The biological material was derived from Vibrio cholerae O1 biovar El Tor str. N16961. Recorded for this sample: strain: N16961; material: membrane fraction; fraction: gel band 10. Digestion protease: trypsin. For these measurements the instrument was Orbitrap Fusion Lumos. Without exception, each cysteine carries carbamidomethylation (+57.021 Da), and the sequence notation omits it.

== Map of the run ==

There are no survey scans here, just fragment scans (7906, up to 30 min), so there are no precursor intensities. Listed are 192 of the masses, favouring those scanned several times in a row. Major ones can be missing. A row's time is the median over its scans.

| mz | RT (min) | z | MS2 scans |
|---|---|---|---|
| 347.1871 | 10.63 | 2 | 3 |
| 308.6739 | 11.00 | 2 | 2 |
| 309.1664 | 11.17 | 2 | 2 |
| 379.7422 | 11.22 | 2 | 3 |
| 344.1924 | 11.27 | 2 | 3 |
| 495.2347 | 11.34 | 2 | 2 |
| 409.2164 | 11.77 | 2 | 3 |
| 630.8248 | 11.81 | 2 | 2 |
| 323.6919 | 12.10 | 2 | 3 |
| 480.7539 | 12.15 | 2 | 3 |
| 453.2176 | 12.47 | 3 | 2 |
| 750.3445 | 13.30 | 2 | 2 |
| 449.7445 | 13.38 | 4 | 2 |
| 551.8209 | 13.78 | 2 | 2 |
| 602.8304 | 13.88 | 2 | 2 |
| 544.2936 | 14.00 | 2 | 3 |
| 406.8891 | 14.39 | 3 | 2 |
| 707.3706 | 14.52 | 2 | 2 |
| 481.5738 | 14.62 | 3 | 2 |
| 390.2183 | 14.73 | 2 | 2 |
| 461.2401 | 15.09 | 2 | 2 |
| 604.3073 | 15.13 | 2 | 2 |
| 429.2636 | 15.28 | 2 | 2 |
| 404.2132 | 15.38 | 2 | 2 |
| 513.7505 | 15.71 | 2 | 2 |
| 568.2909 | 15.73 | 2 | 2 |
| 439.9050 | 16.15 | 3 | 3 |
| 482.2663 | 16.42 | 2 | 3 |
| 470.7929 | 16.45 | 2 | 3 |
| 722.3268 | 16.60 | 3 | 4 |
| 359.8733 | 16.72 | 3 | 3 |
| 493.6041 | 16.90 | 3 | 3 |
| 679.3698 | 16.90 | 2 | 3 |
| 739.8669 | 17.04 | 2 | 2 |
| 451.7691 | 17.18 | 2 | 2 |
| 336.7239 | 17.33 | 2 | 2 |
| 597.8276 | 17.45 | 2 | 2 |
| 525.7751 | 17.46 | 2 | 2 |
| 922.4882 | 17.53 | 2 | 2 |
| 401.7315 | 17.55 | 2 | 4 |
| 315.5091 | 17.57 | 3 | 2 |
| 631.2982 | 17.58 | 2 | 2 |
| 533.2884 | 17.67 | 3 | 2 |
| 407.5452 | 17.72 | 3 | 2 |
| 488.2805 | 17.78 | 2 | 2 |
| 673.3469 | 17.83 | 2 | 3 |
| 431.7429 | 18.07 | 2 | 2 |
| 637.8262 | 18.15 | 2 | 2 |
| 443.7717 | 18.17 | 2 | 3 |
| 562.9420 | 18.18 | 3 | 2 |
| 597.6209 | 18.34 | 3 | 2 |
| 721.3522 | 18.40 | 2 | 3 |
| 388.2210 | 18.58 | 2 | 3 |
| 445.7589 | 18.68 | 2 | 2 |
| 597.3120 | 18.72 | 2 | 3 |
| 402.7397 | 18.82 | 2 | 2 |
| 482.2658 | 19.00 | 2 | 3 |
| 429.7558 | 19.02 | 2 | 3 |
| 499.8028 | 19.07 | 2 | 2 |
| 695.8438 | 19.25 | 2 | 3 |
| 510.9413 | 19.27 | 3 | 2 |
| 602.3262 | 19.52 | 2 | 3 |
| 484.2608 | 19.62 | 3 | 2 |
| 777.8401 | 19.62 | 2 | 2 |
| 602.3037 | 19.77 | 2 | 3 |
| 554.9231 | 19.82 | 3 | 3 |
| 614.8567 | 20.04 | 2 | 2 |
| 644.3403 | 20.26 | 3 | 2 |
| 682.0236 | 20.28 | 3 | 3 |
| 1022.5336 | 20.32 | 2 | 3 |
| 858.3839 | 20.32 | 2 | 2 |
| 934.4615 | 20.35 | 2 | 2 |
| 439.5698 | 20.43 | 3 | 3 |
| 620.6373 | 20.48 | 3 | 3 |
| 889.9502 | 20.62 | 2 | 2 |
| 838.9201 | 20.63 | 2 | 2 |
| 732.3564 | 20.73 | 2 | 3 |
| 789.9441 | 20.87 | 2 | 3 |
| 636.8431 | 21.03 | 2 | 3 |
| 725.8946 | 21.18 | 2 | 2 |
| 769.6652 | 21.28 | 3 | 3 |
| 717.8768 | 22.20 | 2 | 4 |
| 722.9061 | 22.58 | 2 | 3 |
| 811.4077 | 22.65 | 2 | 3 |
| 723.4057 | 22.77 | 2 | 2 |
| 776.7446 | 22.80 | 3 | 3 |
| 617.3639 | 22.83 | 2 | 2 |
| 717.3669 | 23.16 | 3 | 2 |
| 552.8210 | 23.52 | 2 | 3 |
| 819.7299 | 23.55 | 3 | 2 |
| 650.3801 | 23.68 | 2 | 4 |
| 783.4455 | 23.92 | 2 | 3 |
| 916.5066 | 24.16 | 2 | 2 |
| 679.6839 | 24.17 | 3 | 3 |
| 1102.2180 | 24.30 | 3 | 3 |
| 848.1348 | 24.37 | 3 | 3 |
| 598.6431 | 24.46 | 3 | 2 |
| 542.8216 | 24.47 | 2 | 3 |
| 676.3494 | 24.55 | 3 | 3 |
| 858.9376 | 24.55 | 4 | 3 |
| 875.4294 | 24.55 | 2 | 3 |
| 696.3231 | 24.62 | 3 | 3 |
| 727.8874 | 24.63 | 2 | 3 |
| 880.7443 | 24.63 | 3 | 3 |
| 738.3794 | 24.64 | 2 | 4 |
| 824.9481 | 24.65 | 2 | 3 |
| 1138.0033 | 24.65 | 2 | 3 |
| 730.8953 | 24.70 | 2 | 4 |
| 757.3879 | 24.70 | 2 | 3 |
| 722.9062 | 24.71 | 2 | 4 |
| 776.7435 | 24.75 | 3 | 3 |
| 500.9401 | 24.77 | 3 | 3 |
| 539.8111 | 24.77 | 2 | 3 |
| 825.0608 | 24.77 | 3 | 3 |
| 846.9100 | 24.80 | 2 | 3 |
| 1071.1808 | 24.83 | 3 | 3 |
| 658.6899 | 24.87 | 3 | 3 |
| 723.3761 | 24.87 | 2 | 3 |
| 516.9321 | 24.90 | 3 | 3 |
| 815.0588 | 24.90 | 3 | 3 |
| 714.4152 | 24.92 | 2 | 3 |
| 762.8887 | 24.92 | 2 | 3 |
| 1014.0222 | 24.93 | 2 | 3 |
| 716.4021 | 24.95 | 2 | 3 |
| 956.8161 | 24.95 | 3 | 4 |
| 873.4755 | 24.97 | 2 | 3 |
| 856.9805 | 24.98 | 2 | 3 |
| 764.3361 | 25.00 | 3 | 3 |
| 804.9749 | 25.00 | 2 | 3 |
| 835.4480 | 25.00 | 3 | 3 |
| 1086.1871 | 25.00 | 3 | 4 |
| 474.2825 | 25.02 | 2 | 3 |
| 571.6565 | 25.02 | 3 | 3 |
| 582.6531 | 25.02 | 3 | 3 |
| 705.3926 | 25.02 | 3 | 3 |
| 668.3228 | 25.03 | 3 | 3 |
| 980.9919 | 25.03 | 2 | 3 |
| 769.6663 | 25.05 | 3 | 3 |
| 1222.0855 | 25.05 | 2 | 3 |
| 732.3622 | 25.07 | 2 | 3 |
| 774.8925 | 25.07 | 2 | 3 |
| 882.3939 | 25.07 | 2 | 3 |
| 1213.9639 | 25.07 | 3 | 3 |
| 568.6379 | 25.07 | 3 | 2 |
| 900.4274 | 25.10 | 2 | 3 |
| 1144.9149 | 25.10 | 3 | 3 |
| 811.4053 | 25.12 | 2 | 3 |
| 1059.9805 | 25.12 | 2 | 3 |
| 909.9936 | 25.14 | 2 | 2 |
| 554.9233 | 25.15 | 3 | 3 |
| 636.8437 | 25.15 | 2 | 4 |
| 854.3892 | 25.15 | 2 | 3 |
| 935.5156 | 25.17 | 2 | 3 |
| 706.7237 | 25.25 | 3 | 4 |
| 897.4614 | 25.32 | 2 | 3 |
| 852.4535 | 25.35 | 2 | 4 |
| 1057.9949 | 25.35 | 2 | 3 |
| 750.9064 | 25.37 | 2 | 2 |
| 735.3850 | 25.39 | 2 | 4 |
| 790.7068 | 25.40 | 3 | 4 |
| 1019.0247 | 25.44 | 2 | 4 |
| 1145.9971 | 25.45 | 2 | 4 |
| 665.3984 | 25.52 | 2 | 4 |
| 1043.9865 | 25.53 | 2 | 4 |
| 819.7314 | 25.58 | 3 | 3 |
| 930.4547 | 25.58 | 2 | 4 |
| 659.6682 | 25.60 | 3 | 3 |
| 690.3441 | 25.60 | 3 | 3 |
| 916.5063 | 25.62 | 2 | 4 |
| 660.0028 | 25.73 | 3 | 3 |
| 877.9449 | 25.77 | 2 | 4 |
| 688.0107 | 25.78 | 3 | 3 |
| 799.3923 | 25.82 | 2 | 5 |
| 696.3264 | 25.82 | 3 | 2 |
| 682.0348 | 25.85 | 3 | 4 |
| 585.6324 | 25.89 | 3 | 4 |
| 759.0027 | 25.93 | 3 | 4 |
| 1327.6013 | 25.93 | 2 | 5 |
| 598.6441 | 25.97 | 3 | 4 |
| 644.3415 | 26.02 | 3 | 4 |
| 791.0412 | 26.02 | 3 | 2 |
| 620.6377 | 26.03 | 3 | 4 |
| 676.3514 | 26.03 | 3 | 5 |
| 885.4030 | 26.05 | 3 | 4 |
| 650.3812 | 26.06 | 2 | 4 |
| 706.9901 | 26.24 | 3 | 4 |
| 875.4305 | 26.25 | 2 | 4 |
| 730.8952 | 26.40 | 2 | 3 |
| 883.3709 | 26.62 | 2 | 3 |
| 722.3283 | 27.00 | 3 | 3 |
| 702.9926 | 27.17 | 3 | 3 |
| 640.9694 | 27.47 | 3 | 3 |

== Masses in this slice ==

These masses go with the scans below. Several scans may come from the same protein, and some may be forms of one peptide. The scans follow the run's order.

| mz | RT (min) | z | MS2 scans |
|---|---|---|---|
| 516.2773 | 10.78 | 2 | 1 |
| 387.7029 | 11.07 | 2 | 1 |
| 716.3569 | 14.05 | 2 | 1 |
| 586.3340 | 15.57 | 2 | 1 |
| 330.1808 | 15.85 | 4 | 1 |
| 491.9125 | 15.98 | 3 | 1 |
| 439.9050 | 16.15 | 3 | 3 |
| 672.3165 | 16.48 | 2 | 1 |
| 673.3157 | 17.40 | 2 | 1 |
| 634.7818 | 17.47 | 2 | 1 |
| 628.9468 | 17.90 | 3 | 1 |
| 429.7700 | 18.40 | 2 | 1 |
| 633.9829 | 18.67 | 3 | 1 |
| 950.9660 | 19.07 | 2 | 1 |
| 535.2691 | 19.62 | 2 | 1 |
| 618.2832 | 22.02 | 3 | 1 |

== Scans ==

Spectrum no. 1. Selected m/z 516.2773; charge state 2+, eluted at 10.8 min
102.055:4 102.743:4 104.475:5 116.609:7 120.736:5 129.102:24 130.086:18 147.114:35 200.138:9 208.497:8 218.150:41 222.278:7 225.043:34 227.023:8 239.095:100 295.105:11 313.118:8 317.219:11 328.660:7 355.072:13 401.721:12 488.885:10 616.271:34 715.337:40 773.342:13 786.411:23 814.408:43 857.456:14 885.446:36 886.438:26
Identified fragments:
147.114  y1
218.150  y2
317.219  y3
616.271  b5
715.337  b6
814.408  b7
885.446  b8
129.102  y1-18
130.086  y1-17
200.138  y2-18
786.411  a7
857.456  a8
102.055  imm E
Proposed peptide: TRDNEVVAK [secure]

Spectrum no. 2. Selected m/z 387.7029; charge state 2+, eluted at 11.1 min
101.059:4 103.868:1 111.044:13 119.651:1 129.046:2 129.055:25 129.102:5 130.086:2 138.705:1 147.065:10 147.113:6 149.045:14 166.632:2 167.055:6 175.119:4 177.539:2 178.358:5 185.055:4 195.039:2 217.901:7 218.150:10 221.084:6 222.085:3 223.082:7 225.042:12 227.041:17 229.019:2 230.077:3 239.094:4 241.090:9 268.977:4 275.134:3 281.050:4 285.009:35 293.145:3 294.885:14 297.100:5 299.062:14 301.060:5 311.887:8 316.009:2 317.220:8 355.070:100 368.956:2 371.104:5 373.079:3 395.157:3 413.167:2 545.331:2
Against scan 1, this peptide measures about 257.15 Da lighter. The peaks in common include that scan's y1, y2 and y3.
Identified fragments:
147.113  y1
218.150  y2
317.220  y3
545.331  y5
230.077  b2
129.102  y1-18
130.086  y1-17
Proposed peptide: DNEVVAK [probable]

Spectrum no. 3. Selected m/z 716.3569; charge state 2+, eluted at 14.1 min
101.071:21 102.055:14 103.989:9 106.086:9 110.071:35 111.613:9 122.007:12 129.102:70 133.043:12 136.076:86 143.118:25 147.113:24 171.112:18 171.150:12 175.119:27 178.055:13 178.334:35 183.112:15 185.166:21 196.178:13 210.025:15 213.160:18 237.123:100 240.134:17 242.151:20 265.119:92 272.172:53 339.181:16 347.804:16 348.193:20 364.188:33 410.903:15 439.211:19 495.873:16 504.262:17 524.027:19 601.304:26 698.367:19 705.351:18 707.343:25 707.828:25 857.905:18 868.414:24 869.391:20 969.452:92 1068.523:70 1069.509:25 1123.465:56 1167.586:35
Identified fragments:
147.113  y1
868.414  y7
969.452  y8
1068.523  y9
1167.586  y10
265.119  b2
364.188  b3
129.102  y1-18
237.123  a2
707.343  prec-18^2
102.055  imm E
136.076  imm Y
Proposed peptide: TYVVTGDEKYEK [secure]

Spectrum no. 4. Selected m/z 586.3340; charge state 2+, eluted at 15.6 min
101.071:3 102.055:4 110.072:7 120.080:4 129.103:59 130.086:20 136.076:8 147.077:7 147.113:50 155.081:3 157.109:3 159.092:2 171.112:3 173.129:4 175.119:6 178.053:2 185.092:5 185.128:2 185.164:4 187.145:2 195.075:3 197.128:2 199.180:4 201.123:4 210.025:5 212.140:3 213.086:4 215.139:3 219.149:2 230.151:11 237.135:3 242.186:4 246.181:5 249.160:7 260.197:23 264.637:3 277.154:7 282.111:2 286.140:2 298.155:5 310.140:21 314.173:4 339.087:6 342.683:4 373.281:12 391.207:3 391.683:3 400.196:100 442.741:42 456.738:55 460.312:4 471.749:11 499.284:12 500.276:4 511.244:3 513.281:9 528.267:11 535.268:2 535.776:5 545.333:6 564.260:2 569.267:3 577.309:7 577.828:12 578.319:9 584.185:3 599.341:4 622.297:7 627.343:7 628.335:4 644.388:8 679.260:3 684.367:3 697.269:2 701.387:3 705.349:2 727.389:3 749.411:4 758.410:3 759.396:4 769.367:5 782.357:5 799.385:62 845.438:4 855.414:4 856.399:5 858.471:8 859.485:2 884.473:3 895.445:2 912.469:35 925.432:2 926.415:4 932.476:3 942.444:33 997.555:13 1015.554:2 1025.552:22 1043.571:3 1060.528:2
Identified fragments:
147.113  y1
260.197  y2
373.281  y3
545.333  y5
1015.554  y9
391.207  b3
528.267  b4
627.343  b5
314.173  b5^2
684.367  b6
342.683  b6^2
799.385  b7
400.196  b7^2
912.469  b8
456.738  b8^2
1025.552  b9
513.281  b9^2
129.103  y1-18
130.086  y1-17
242.186  y2-18
997.555  y9-18
499.284  y9-18^2
511.244  b4-17
782.357  b7-17
391.683  b7-17^2
895.445  b8-17
500.276  a4
599.341  a5
884.473  a8
237.135  internal HV
286.140  internal GDI
110.072  imm H
136.076  imm Y
Proposed peptide: RYAHVGDIIK [secure]

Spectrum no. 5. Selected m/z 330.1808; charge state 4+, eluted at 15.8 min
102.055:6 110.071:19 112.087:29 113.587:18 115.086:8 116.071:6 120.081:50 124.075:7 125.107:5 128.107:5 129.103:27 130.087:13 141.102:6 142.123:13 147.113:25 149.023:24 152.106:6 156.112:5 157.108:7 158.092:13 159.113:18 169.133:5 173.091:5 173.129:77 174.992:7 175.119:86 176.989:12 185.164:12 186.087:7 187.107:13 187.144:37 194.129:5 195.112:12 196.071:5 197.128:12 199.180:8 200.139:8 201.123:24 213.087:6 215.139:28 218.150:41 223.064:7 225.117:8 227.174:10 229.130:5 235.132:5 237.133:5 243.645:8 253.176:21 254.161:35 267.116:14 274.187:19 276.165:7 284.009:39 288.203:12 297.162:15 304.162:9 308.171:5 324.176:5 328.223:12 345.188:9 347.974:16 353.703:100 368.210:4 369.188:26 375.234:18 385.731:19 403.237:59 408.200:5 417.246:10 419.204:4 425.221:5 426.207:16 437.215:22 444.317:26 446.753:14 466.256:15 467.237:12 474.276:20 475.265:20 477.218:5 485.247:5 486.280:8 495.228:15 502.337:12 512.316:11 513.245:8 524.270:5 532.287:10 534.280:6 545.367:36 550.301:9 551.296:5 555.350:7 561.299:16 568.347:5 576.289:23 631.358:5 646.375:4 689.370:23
Identified fragments:
175.119  y1
437.215  y3
297.162  y4^2
353.703  y5^2
403.237  y6^2
446.753  y7^2
475.265  y8^2
254.161  b2
369.188  b3
426.207  b4
513.245  b5
157.108  y1-18
158.092  y1-17
419.204  y3-18
576.289  y4-17
689.370  y5-17
345.188  y5-17^2
466.256  y8-18^2
524.270  y9-17^2
237.133  b2-17
408.200  b4-18
495.228  b5-18
485.247  a5
532.287  internal IRFD
112.087  imm R-17
120.081  imm F
Proposed peptide: RPDGSVIRFDR [secure]

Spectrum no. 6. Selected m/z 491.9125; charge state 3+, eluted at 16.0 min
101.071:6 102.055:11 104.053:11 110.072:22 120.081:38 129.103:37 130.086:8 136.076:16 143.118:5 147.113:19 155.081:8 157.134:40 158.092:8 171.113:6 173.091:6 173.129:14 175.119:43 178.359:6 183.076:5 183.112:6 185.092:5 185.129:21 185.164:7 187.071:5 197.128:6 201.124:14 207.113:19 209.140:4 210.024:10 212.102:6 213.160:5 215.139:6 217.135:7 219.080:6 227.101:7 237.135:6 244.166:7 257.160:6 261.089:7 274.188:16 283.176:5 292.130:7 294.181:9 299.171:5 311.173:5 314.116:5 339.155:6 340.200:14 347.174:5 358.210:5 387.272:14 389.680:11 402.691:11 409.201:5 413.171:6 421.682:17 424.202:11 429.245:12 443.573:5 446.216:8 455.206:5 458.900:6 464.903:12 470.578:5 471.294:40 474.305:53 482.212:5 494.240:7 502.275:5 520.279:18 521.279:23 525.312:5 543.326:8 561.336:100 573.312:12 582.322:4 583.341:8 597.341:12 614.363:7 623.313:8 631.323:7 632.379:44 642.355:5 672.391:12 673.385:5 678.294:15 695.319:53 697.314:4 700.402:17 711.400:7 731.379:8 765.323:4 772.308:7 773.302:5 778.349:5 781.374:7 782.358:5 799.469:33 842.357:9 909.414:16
Identified fragments:
175.119  y1
274.188  y2
387.272  y3
474.305  y4
561.336  y5
632.379  y6
347.174  b3
494.240  b4
695.319  b6
842.357  b7
421.682  b7^2
158.092  y1-17
257.160  y2-17
543.326  y5-18
614.363  y6-18
183.112  b2-17
283.176  b3-64
631.323  b6-64
678.294  b6-17
339.155  b6-18^2
413.171  b7-17^2
470.578  prec-64^3
104.053  imm M
120.081  imm F
Proposed peptide: KAM[Oxidation]FSNM[Oxidation]ASSLVR [secure]

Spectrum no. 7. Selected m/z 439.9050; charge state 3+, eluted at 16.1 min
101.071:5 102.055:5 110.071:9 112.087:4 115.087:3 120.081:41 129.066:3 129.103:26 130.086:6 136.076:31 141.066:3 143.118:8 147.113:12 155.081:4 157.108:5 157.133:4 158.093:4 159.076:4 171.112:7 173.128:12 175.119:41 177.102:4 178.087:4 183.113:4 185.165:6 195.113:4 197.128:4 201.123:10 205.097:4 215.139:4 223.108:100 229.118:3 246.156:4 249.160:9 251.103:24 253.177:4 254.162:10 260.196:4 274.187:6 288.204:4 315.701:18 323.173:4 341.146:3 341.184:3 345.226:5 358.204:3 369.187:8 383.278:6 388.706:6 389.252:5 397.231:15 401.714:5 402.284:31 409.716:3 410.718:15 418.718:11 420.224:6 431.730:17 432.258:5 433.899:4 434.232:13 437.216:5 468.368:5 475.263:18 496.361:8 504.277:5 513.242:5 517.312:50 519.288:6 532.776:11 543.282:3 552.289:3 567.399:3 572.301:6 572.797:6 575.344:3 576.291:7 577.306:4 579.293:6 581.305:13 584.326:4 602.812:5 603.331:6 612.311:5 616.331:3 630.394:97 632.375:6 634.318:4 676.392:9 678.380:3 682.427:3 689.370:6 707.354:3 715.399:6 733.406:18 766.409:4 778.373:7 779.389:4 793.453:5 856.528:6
The same neutral mass as scan 5, in a different charge state and at about the same time. Shared peaks include scan 5's b2, b3, b5, y1, y3 and y8^2.
Identified fragments:
175.119  y1
437.216  y3
475.263  y8^2
532.776  y9^2
581.305  y10^2
254.162  b2
369.187  b3
513.242  b5
612.311  b6
572.301  b10^2
157.108  y1-18
158.093  y1-17
576.291  y4-17
689.370  y5-17
572.797  y10-17^2
205.097  b4-17^2
433.899  prec-18^3
434.232  prec-17^3
112.087  imm R-17
120.081  imm F
Proposed peptide: RPDGSVIRFDR [secure]

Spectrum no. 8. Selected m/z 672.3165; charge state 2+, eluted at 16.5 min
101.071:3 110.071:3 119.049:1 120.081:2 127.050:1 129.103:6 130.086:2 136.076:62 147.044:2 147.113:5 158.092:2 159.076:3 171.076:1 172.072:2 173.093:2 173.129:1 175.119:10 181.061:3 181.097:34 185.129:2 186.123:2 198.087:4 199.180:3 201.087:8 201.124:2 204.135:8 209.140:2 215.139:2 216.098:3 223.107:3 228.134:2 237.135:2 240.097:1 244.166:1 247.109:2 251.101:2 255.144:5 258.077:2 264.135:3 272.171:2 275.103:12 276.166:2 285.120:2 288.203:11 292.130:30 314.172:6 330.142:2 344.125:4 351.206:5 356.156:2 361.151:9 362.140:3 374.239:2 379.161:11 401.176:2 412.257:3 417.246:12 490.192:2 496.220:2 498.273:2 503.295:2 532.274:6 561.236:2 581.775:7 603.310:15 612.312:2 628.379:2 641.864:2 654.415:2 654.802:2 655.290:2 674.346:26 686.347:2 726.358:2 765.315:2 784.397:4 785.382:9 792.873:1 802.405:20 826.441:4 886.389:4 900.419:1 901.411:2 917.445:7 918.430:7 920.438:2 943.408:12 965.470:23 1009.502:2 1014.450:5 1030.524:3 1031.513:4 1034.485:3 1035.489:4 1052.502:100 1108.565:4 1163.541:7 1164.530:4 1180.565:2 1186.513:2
Identified fragments:
175.119  y1
288.203  y2
417.246  y3
532.274  y4
603.310  y5
674.346  y6
802.405  y7
965.470  y8
1052.502  y9
1180.565  y10
292.130  b2
379.161  b3
158.092  y1-17
784.397  y7-18
785.382  y7-17
1034.485  y9-18
1163.541  y10-17
581.775  y10-18^2
275.103  b2-17
361.151  b3-18
264.135  a2
198.087  internal QS-18
216.098  internal QS
223.107  internal SY-28
251.101  internal SY
101.071  imm Q
136.076  imm Y
1035.489  y9-18+i
Proposed peptide: YQSYQAADELR [secure]
Likely also present: AEIINQGDINTR (2+, m/z 672.35): b2 201.087, y2 276.166, b3 314.172, y4 503.295, y8 917.445, y9 1030.524

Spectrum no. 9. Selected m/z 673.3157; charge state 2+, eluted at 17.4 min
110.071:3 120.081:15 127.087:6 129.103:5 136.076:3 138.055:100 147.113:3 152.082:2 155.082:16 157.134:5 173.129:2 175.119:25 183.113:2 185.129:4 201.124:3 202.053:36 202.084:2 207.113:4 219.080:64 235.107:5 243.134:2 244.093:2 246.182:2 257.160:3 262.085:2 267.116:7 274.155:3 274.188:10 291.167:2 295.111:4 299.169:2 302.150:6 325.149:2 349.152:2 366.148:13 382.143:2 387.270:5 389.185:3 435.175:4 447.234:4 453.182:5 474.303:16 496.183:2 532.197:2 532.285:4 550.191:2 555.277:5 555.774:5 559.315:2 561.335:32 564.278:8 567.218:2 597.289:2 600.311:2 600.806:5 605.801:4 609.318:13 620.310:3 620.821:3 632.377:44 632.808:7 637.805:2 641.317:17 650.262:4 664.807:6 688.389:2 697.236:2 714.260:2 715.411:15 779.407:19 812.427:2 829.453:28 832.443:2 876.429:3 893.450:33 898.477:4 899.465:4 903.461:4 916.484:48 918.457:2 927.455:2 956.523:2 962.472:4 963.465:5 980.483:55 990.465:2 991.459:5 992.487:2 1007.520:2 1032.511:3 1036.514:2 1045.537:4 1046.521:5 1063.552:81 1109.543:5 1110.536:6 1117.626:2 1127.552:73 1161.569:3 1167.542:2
Against scan 6, this peptide measures about 128.10 Da lighter. The peaks in common include scan 6's y1, y2, y3, y4, y5 and y6. Shifted by that mass: scan 6's b3 to 219.080 (b2 here), b4 to 366.148 (b3 here), b6 to 567.218 (b5 here), b7 to 714.260 (b6 here).
Identified fragments:
175.119  y1
274.188  y2
387.270  y3
474.303  y4
561.335  y5
632.377  y6
779.407  y7
893.450  y8
447.234  y8^2
980.483  y9
1127.552  y10
564.278  y10^2
637.805  y11^2
219.080  b2
366.148  b3
453.182  b4
567.218  b5
714.260  b6
257.160  y2-17
715.411  y7-64
829.453  y8-64
876.429  y8-17
916.484  y9-64
962.472  y9-18
963.465  y9-17
1063.552  y10-64
1109.543  y10-18
1110.536  y10-17
555.277  y10-18^2
605.801  y11-64^2
155.082  b2-64
302.150  b3-64
389.185  b4-64
435.175  b4-18
550.191  b5-17
650.262  b6-64
697.236  b6-17
641.317  prec-64^2
664.807  prec-17^2
173.129  internal SL-28
183.113  internal SL-18
201.124  internal SL
202.084  internal SN
207.113  internal FS-28
235.107  internal FS
262.085  internal NM[Oxidation]
267.116  internal M[Oxidation]F-28
295.111  internal M[Oxidation]F
349.152  internal FSN
382.143  internal M[Oxidation]FS
496.183  internal M[Oxidation]FSN
120.081  imm F
555.774  y10-18^2+i
Proposed peptide: AM[Oxidation]FSNM[Oxidation]ASSLVR [secure]

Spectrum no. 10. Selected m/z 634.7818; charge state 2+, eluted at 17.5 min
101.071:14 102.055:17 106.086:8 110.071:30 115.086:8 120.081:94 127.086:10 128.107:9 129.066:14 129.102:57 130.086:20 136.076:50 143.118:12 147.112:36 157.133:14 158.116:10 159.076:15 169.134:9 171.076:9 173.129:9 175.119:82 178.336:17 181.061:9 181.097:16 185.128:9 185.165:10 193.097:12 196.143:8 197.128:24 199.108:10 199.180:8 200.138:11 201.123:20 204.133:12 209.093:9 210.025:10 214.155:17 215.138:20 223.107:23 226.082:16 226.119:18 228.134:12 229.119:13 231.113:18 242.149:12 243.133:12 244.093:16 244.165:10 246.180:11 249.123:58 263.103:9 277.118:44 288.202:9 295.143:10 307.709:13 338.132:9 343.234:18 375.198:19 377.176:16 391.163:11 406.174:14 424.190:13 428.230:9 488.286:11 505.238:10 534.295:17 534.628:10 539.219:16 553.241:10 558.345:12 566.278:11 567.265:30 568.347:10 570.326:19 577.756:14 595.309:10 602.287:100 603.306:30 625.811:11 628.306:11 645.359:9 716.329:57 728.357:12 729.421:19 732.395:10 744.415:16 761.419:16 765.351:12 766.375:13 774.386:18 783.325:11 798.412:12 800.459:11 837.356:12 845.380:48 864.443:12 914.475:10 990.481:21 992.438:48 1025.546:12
Identified fragments:
175.119  y1
377.176  y3
505.238  y4
602.287  y5
716.329  y6
845.380  y7
992.438  y8
277.118  b2
424.190  b3
406.174  b3-18
102.055  a1
249.123  a2
391.163  internal FEN
101.071  imm Q
120.081  imm F
Proposed peptide: EFFENPQSDR [secure]

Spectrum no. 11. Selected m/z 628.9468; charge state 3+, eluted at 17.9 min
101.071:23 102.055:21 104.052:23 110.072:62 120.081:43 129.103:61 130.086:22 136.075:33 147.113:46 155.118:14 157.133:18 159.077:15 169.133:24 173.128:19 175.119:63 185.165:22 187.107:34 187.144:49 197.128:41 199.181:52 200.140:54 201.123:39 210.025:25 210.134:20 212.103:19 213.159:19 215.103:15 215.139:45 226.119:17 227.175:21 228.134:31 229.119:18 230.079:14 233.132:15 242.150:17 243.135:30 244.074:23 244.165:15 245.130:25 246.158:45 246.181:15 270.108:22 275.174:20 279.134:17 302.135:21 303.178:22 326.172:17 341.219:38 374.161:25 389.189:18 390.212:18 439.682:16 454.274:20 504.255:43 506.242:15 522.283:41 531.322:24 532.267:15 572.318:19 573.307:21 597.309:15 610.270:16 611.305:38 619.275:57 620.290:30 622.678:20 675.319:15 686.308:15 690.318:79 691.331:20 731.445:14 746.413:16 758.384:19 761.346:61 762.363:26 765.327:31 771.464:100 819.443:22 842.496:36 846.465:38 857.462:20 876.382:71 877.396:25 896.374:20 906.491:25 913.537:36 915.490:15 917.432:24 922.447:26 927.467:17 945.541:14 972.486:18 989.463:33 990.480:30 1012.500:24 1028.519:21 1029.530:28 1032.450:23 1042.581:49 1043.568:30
Identified fragments:
175.119  y1
246.158  y2
303.178  y3
390.212  y4
504.255  y5
619.275  y6
690.318  y7
761.346  y8
876.382  y9
989.463  y10
675.319  y13^2
389.189  b3
765.327  b6
896.374  b7
197.128  b2-64
233.132  a2
101.071  imm Q
104.052  imm M
Proposed peptide: M[Oxidation]IQM[Oxidation]QTMLDAADNSGAR [favoured] or MIQM[Oxidation]QTM[Oxidation]LDAADNSGAR [outside chance] or M[Oxidation]IQMQTM[Oxidation]LDAADNSGAR [outside chance]

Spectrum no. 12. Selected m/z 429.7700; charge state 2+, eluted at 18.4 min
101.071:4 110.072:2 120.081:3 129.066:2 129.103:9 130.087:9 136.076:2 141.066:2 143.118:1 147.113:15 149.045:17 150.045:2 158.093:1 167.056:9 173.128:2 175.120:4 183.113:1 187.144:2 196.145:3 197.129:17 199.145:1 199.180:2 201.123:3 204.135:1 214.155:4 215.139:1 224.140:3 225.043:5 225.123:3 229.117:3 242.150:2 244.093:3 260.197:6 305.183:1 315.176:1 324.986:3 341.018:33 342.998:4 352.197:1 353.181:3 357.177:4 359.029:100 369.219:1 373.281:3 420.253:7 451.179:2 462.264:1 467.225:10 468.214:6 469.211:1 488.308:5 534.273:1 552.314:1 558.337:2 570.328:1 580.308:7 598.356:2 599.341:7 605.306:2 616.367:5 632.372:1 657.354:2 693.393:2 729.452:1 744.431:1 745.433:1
Identified fragments:
147.113  y1
204.135  y2
305.183  y3
745.433  y7
229.117  b2
129.103  y1-18
130.087  y1-17
201.123  a2
Proposed peptide: IDIVITGK [favoured]

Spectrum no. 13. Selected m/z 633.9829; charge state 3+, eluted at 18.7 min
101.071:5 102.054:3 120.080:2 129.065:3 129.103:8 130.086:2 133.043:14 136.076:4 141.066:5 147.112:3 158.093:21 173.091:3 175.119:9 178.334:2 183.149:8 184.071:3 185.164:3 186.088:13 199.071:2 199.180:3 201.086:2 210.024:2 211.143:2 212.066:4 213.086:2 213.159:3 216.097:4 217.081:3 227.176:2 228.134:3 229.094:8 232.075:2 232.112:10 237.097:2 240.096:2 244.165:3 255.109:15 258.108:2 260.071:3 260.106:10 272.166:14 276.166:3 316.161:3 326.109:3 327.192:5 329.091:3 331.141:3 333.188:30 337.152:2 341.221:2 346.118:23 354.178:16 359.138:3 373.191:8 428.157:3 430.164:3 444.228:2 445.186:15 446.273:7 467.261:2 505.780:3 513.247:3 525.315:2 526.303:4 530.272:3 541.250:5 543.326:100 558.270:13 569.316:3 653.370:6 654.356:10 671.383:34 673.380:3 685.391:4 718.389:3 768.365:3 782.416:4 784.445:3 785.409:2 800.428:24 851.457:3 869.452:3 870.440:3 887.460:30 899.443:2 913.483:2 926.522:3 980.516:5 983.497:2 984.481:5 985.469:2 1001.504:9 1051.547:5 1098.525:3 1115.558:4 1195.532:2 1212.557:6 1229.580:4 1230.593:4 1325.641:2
Identified fragments:
175.119  y1
276.166  y2
333.188  y3
446.273  y4
543.326  y5
272.166  y5^2
671.383  y6
800.428  y7
887.460  y8
444.228  y8^2
1001.504  y9
186.088  b2
346.118  b3
445.186  b4
558.270  b5
899.443  b8
316.161  y3-17
525.315  y5-18
526.303  y5-17
653.370  y6-18
654.356  y6-17
327.192  y6-18^2
782.416  y7-18
869.452  y8-18
870.440  y8-17
983.497  y9-18
984.481  y9-17
1098.525  y10-17
1212.557  y11-17
1325.641  y12-17
329.091  b3-17
428.157  b4-17
541.250  b5-17
768.365  b7-17
158.093  a2
530.272  a5
183.149  internal PI-28
185.164  internal VL-28
199.071  internal SE-18
199.180  internal LL-28
211.143  internal PI
213.159  internal VL
217.081  internal SE
227.176  internal LL
228.134  internal LN
229.094  internal NN
232.075  internal AC
232.112  internal CV-28
240.096  internal EQ-18
258.108  internal EQ
260.106  internal CV
331.141  internal ACV
341.221  internal LLN
373.191  internal CVL
101.071  imm Q
102.054  imm E
133.043  imm C(cam)
Proposed peptide: NACVLLNNNSEQPIGTR [secure]

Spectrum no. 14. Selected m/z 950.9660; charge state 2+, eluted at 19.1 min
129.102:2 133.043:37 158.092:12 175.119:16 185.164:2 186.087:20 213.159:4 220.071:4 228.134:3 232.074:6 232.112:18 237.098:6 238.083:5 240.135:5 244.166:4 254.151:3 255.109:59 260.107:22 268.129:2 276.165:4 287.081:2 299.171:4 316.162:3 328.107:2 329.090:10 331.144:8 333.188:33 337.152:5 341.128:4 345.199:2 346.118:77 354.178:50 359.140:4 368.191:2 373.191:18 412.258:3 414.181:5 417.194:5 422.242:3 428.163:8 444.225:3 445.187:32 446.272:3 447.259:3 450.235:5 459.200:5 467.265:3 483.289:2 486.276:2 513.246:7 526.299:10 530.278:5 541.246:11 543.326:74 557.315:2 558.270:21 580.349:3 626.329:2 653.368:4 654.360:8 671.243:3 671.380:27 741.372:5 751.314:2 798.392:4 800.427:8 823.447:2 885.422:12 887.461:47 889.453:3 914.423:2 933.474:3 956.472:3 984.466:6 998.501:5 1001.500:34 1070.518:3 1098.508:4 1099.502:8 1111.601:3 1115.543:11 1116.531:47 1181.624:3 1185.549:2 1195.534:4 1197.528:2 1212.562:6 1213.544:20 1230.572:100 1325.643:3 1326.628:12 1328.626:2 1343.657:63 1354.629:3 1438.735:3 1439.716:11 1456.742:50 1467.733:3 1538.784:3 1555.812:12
Relative to scan 13, the neutral mass is about 0.99 Da heavier. Shared peaks include scan 13's y2, y3, y4, y5, y6, y7, y8 and y9.
Identified fragments:
175.119  y1
276.165  y2
333.188  y3
446.272  y4
543.326  y5
671.380  y6
800.427  y7
887.461  y8
1001.500  y9
1116.531  y10
1230.572  y11
1343.657  y12
1456.742  y13
1555.812  y14
186.087  b2
346.118  b3
445.187  b4
558.270  b5
316.162  y3-17
526.299  y5-17
653.368  y6-18
654.360  y6-17
984.466  y9-17
1098.508  y10-18
1099.502  y10-17
1212.562  y11-18
1213.544  y11-17
1325.643  y12-18
1326.628  y12-17
1438.735  y13-18
1439.716  y13-17
1538.784  y14-17
885.422  y16-17^2
328.107  b3-18
329.090  b3-17
428.163  b4-17
541.246  b5-17
158.092  a2
417.194  a4
530.278  a5
185.164  internal VL-28
213.159  internal VL
228.134  internal LN
232.074  internal AC
232.112  internal CV-28
260.107  internal CV
331.144  internal ACV
373.191  internal CVL
444.225  internal ACVL
486.276  internal CVLL
133.043  imm C(cam)
Proposed peptide: NACVLLNN[Deamidated]NSEQPIGTR [probable]

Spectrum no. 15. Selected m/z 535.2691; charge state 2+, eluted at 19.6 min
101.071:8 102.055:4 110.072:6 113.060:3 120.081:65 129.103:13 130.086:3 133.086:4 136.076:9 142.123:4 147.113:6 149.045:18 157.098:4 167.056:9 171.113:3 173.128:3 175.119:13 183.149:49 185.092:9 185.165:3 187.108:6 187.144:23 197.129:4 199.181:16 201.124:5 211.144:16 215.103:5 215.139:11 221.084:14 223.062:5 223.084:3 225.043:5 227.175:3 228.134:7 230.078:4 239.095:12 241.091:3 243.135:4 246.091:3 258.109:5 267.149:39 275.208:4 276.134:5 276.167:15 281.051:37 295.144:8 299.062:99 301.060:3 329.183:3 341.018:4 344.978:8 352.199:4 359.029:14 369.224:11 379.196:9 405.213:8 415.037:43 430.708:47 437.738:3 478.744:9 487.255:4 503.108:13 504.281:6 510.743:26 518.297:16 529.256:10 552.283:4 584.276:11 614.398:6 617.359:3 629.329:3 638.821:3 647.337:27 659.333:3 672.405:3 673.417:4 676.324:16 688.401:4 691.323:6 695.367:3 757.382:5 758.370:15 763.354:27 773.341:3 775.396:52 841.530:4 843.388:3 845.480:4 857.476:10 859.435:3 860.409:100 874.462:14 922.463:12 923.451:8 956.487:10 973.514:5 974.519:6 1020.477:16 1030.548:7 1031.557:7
Identified fragments:
175.119  y1
276.167  y2
405.213  y3
518.297  y4
647.337  y5
775.396  y6
922.463  y7
295.144  b2
629.329  y5-18
757.382  y6-18
758.370  y6-17
379.196  y6-18^2
267.149  a2
101.071  imm Q
102.055  imm E
120.081  imm F
Proposed peptide: FFQELETR [secure]
Likely also present: ITLNMGVGEAINDKK (3+, m/z 534.96): y1 147.113, b2 215.139, y2 275.208, y4 504.281, y5 617.359, y6 688.401, y8 874.462, y10 1030.548

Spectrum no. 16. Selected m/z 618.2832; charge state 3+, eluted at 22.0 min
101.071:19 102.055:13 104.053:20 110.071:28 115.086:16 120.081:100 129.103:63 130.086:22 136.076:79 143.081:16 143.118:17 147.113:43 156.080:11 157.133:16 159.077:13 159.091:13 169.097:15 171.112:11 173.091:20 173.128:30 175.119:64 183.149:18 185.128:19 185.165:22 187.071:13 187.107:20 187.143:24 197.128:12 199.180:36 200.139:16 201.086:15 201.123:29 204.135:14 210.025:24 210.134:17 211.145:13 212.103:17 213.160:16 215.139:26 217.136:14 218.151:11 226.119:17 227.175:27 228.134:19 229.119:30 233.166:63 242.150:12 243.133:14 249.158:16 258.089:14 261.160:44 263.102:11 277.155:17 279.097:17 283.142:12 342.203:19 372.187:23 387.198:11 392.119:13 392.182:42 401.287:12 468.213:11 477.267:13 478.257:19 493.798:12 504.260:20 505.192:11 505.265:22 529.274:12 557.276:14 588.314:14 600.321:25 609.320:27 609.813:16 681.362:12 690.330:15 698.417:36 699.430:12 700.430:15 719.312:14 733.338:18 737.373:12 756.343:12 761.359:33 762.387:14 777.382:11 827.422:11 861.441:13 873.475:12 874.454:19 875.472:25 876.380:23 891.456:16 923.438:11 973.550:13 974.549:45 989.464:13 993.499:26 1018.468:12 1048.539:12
Identified fragments:
175.119  y1
504.260  y5
761.359  y8
876.380  y9
989.464  y10
733.338  b6
217.136  a2
101.071  imm Q
104.053  imm M
Proposed peptide: MIQMQTMLDAADNSGAR [probable]

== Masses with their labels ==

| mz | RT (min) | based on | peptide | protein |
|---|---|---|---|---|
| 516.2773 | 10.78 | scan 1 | TRDNEVVAK | rplQ |
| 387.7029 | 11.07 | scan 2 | DNEVVAK | rplQ |
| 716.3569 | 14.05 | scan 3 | TYVVTGDEKYEK | Methyl-accepting chemotaxis protein (Q9KL42) |
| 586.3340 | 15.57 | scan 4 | RYAHVGDIIK | rplN |
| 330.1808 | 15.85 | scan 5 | RPDGSVIRFDR | rplN |
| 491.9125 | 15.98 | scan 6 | KAM[Oxidation]FSNM[Oxidation]ASSLVR | rplQ |
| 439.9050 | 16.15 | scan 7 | RPDGSVIRFDR | rplN |
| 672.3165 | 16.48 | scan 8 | YQSYQAADELR | Methyl-accepting chemotaxis protein (Q9KL42) |
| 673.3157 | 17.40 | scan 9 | AM[Oxidation]FSNM[Oxidation]ASSLVR | rplQ |
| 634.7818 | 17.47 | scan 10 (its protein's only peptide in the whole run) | EFFENPQSDR | Amino acid ABC transporter, ATP-binding protein (Q9KSA0) (rests on one peptide) |
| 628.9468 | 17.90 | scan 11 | M[Oxidation]IQM[Oxidation]QTMLDAADNSGAR (site uncertain) | rplN |
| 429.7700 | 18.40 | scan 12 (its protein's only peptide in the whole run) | IDIVITGK (uncertain) | Transcriptional regulator, DeoR family (Q9KMS3), if the peptide is right (rests on one peptide) |
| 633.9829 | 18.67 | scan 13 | NACVLLNNNSEQPIGTR | rplN |
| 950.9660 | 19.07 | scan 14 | NACVLLNN[Deamidated]NSEQPIGTR | rplN |
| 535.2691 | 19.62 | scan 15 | FFQELETR | Methyl-accepting chemotaxis protein (Q9KL42) |
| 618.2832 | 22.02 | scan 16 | MIQMQTMLDAADNSGAR | rplN |

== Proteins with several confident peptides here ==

- Scans 1, 2, 6 and 9: 4 peptides of Large ribosomal subunit protein bL17 (rplQ, Q9KP09). These scans cover residues 18-30 and 70-78 of its 128 residues.
- Scans 3, 8 and 15: 3 peptides of Methyl-accepting chemotaxis protein (VC_A0906, Q9KL42). These scans cover residues 43-53, 65-76 and 202-209 of its 578 residues.
- Scans 4, 5, 7, 11, 13, 14 and 16: 4 peptides of Large ribosomal subunit protein uL14 (rplN, Q9KNZ4). These scans cover residues 1-17, 31-40 and 71-98 of its 123 residues.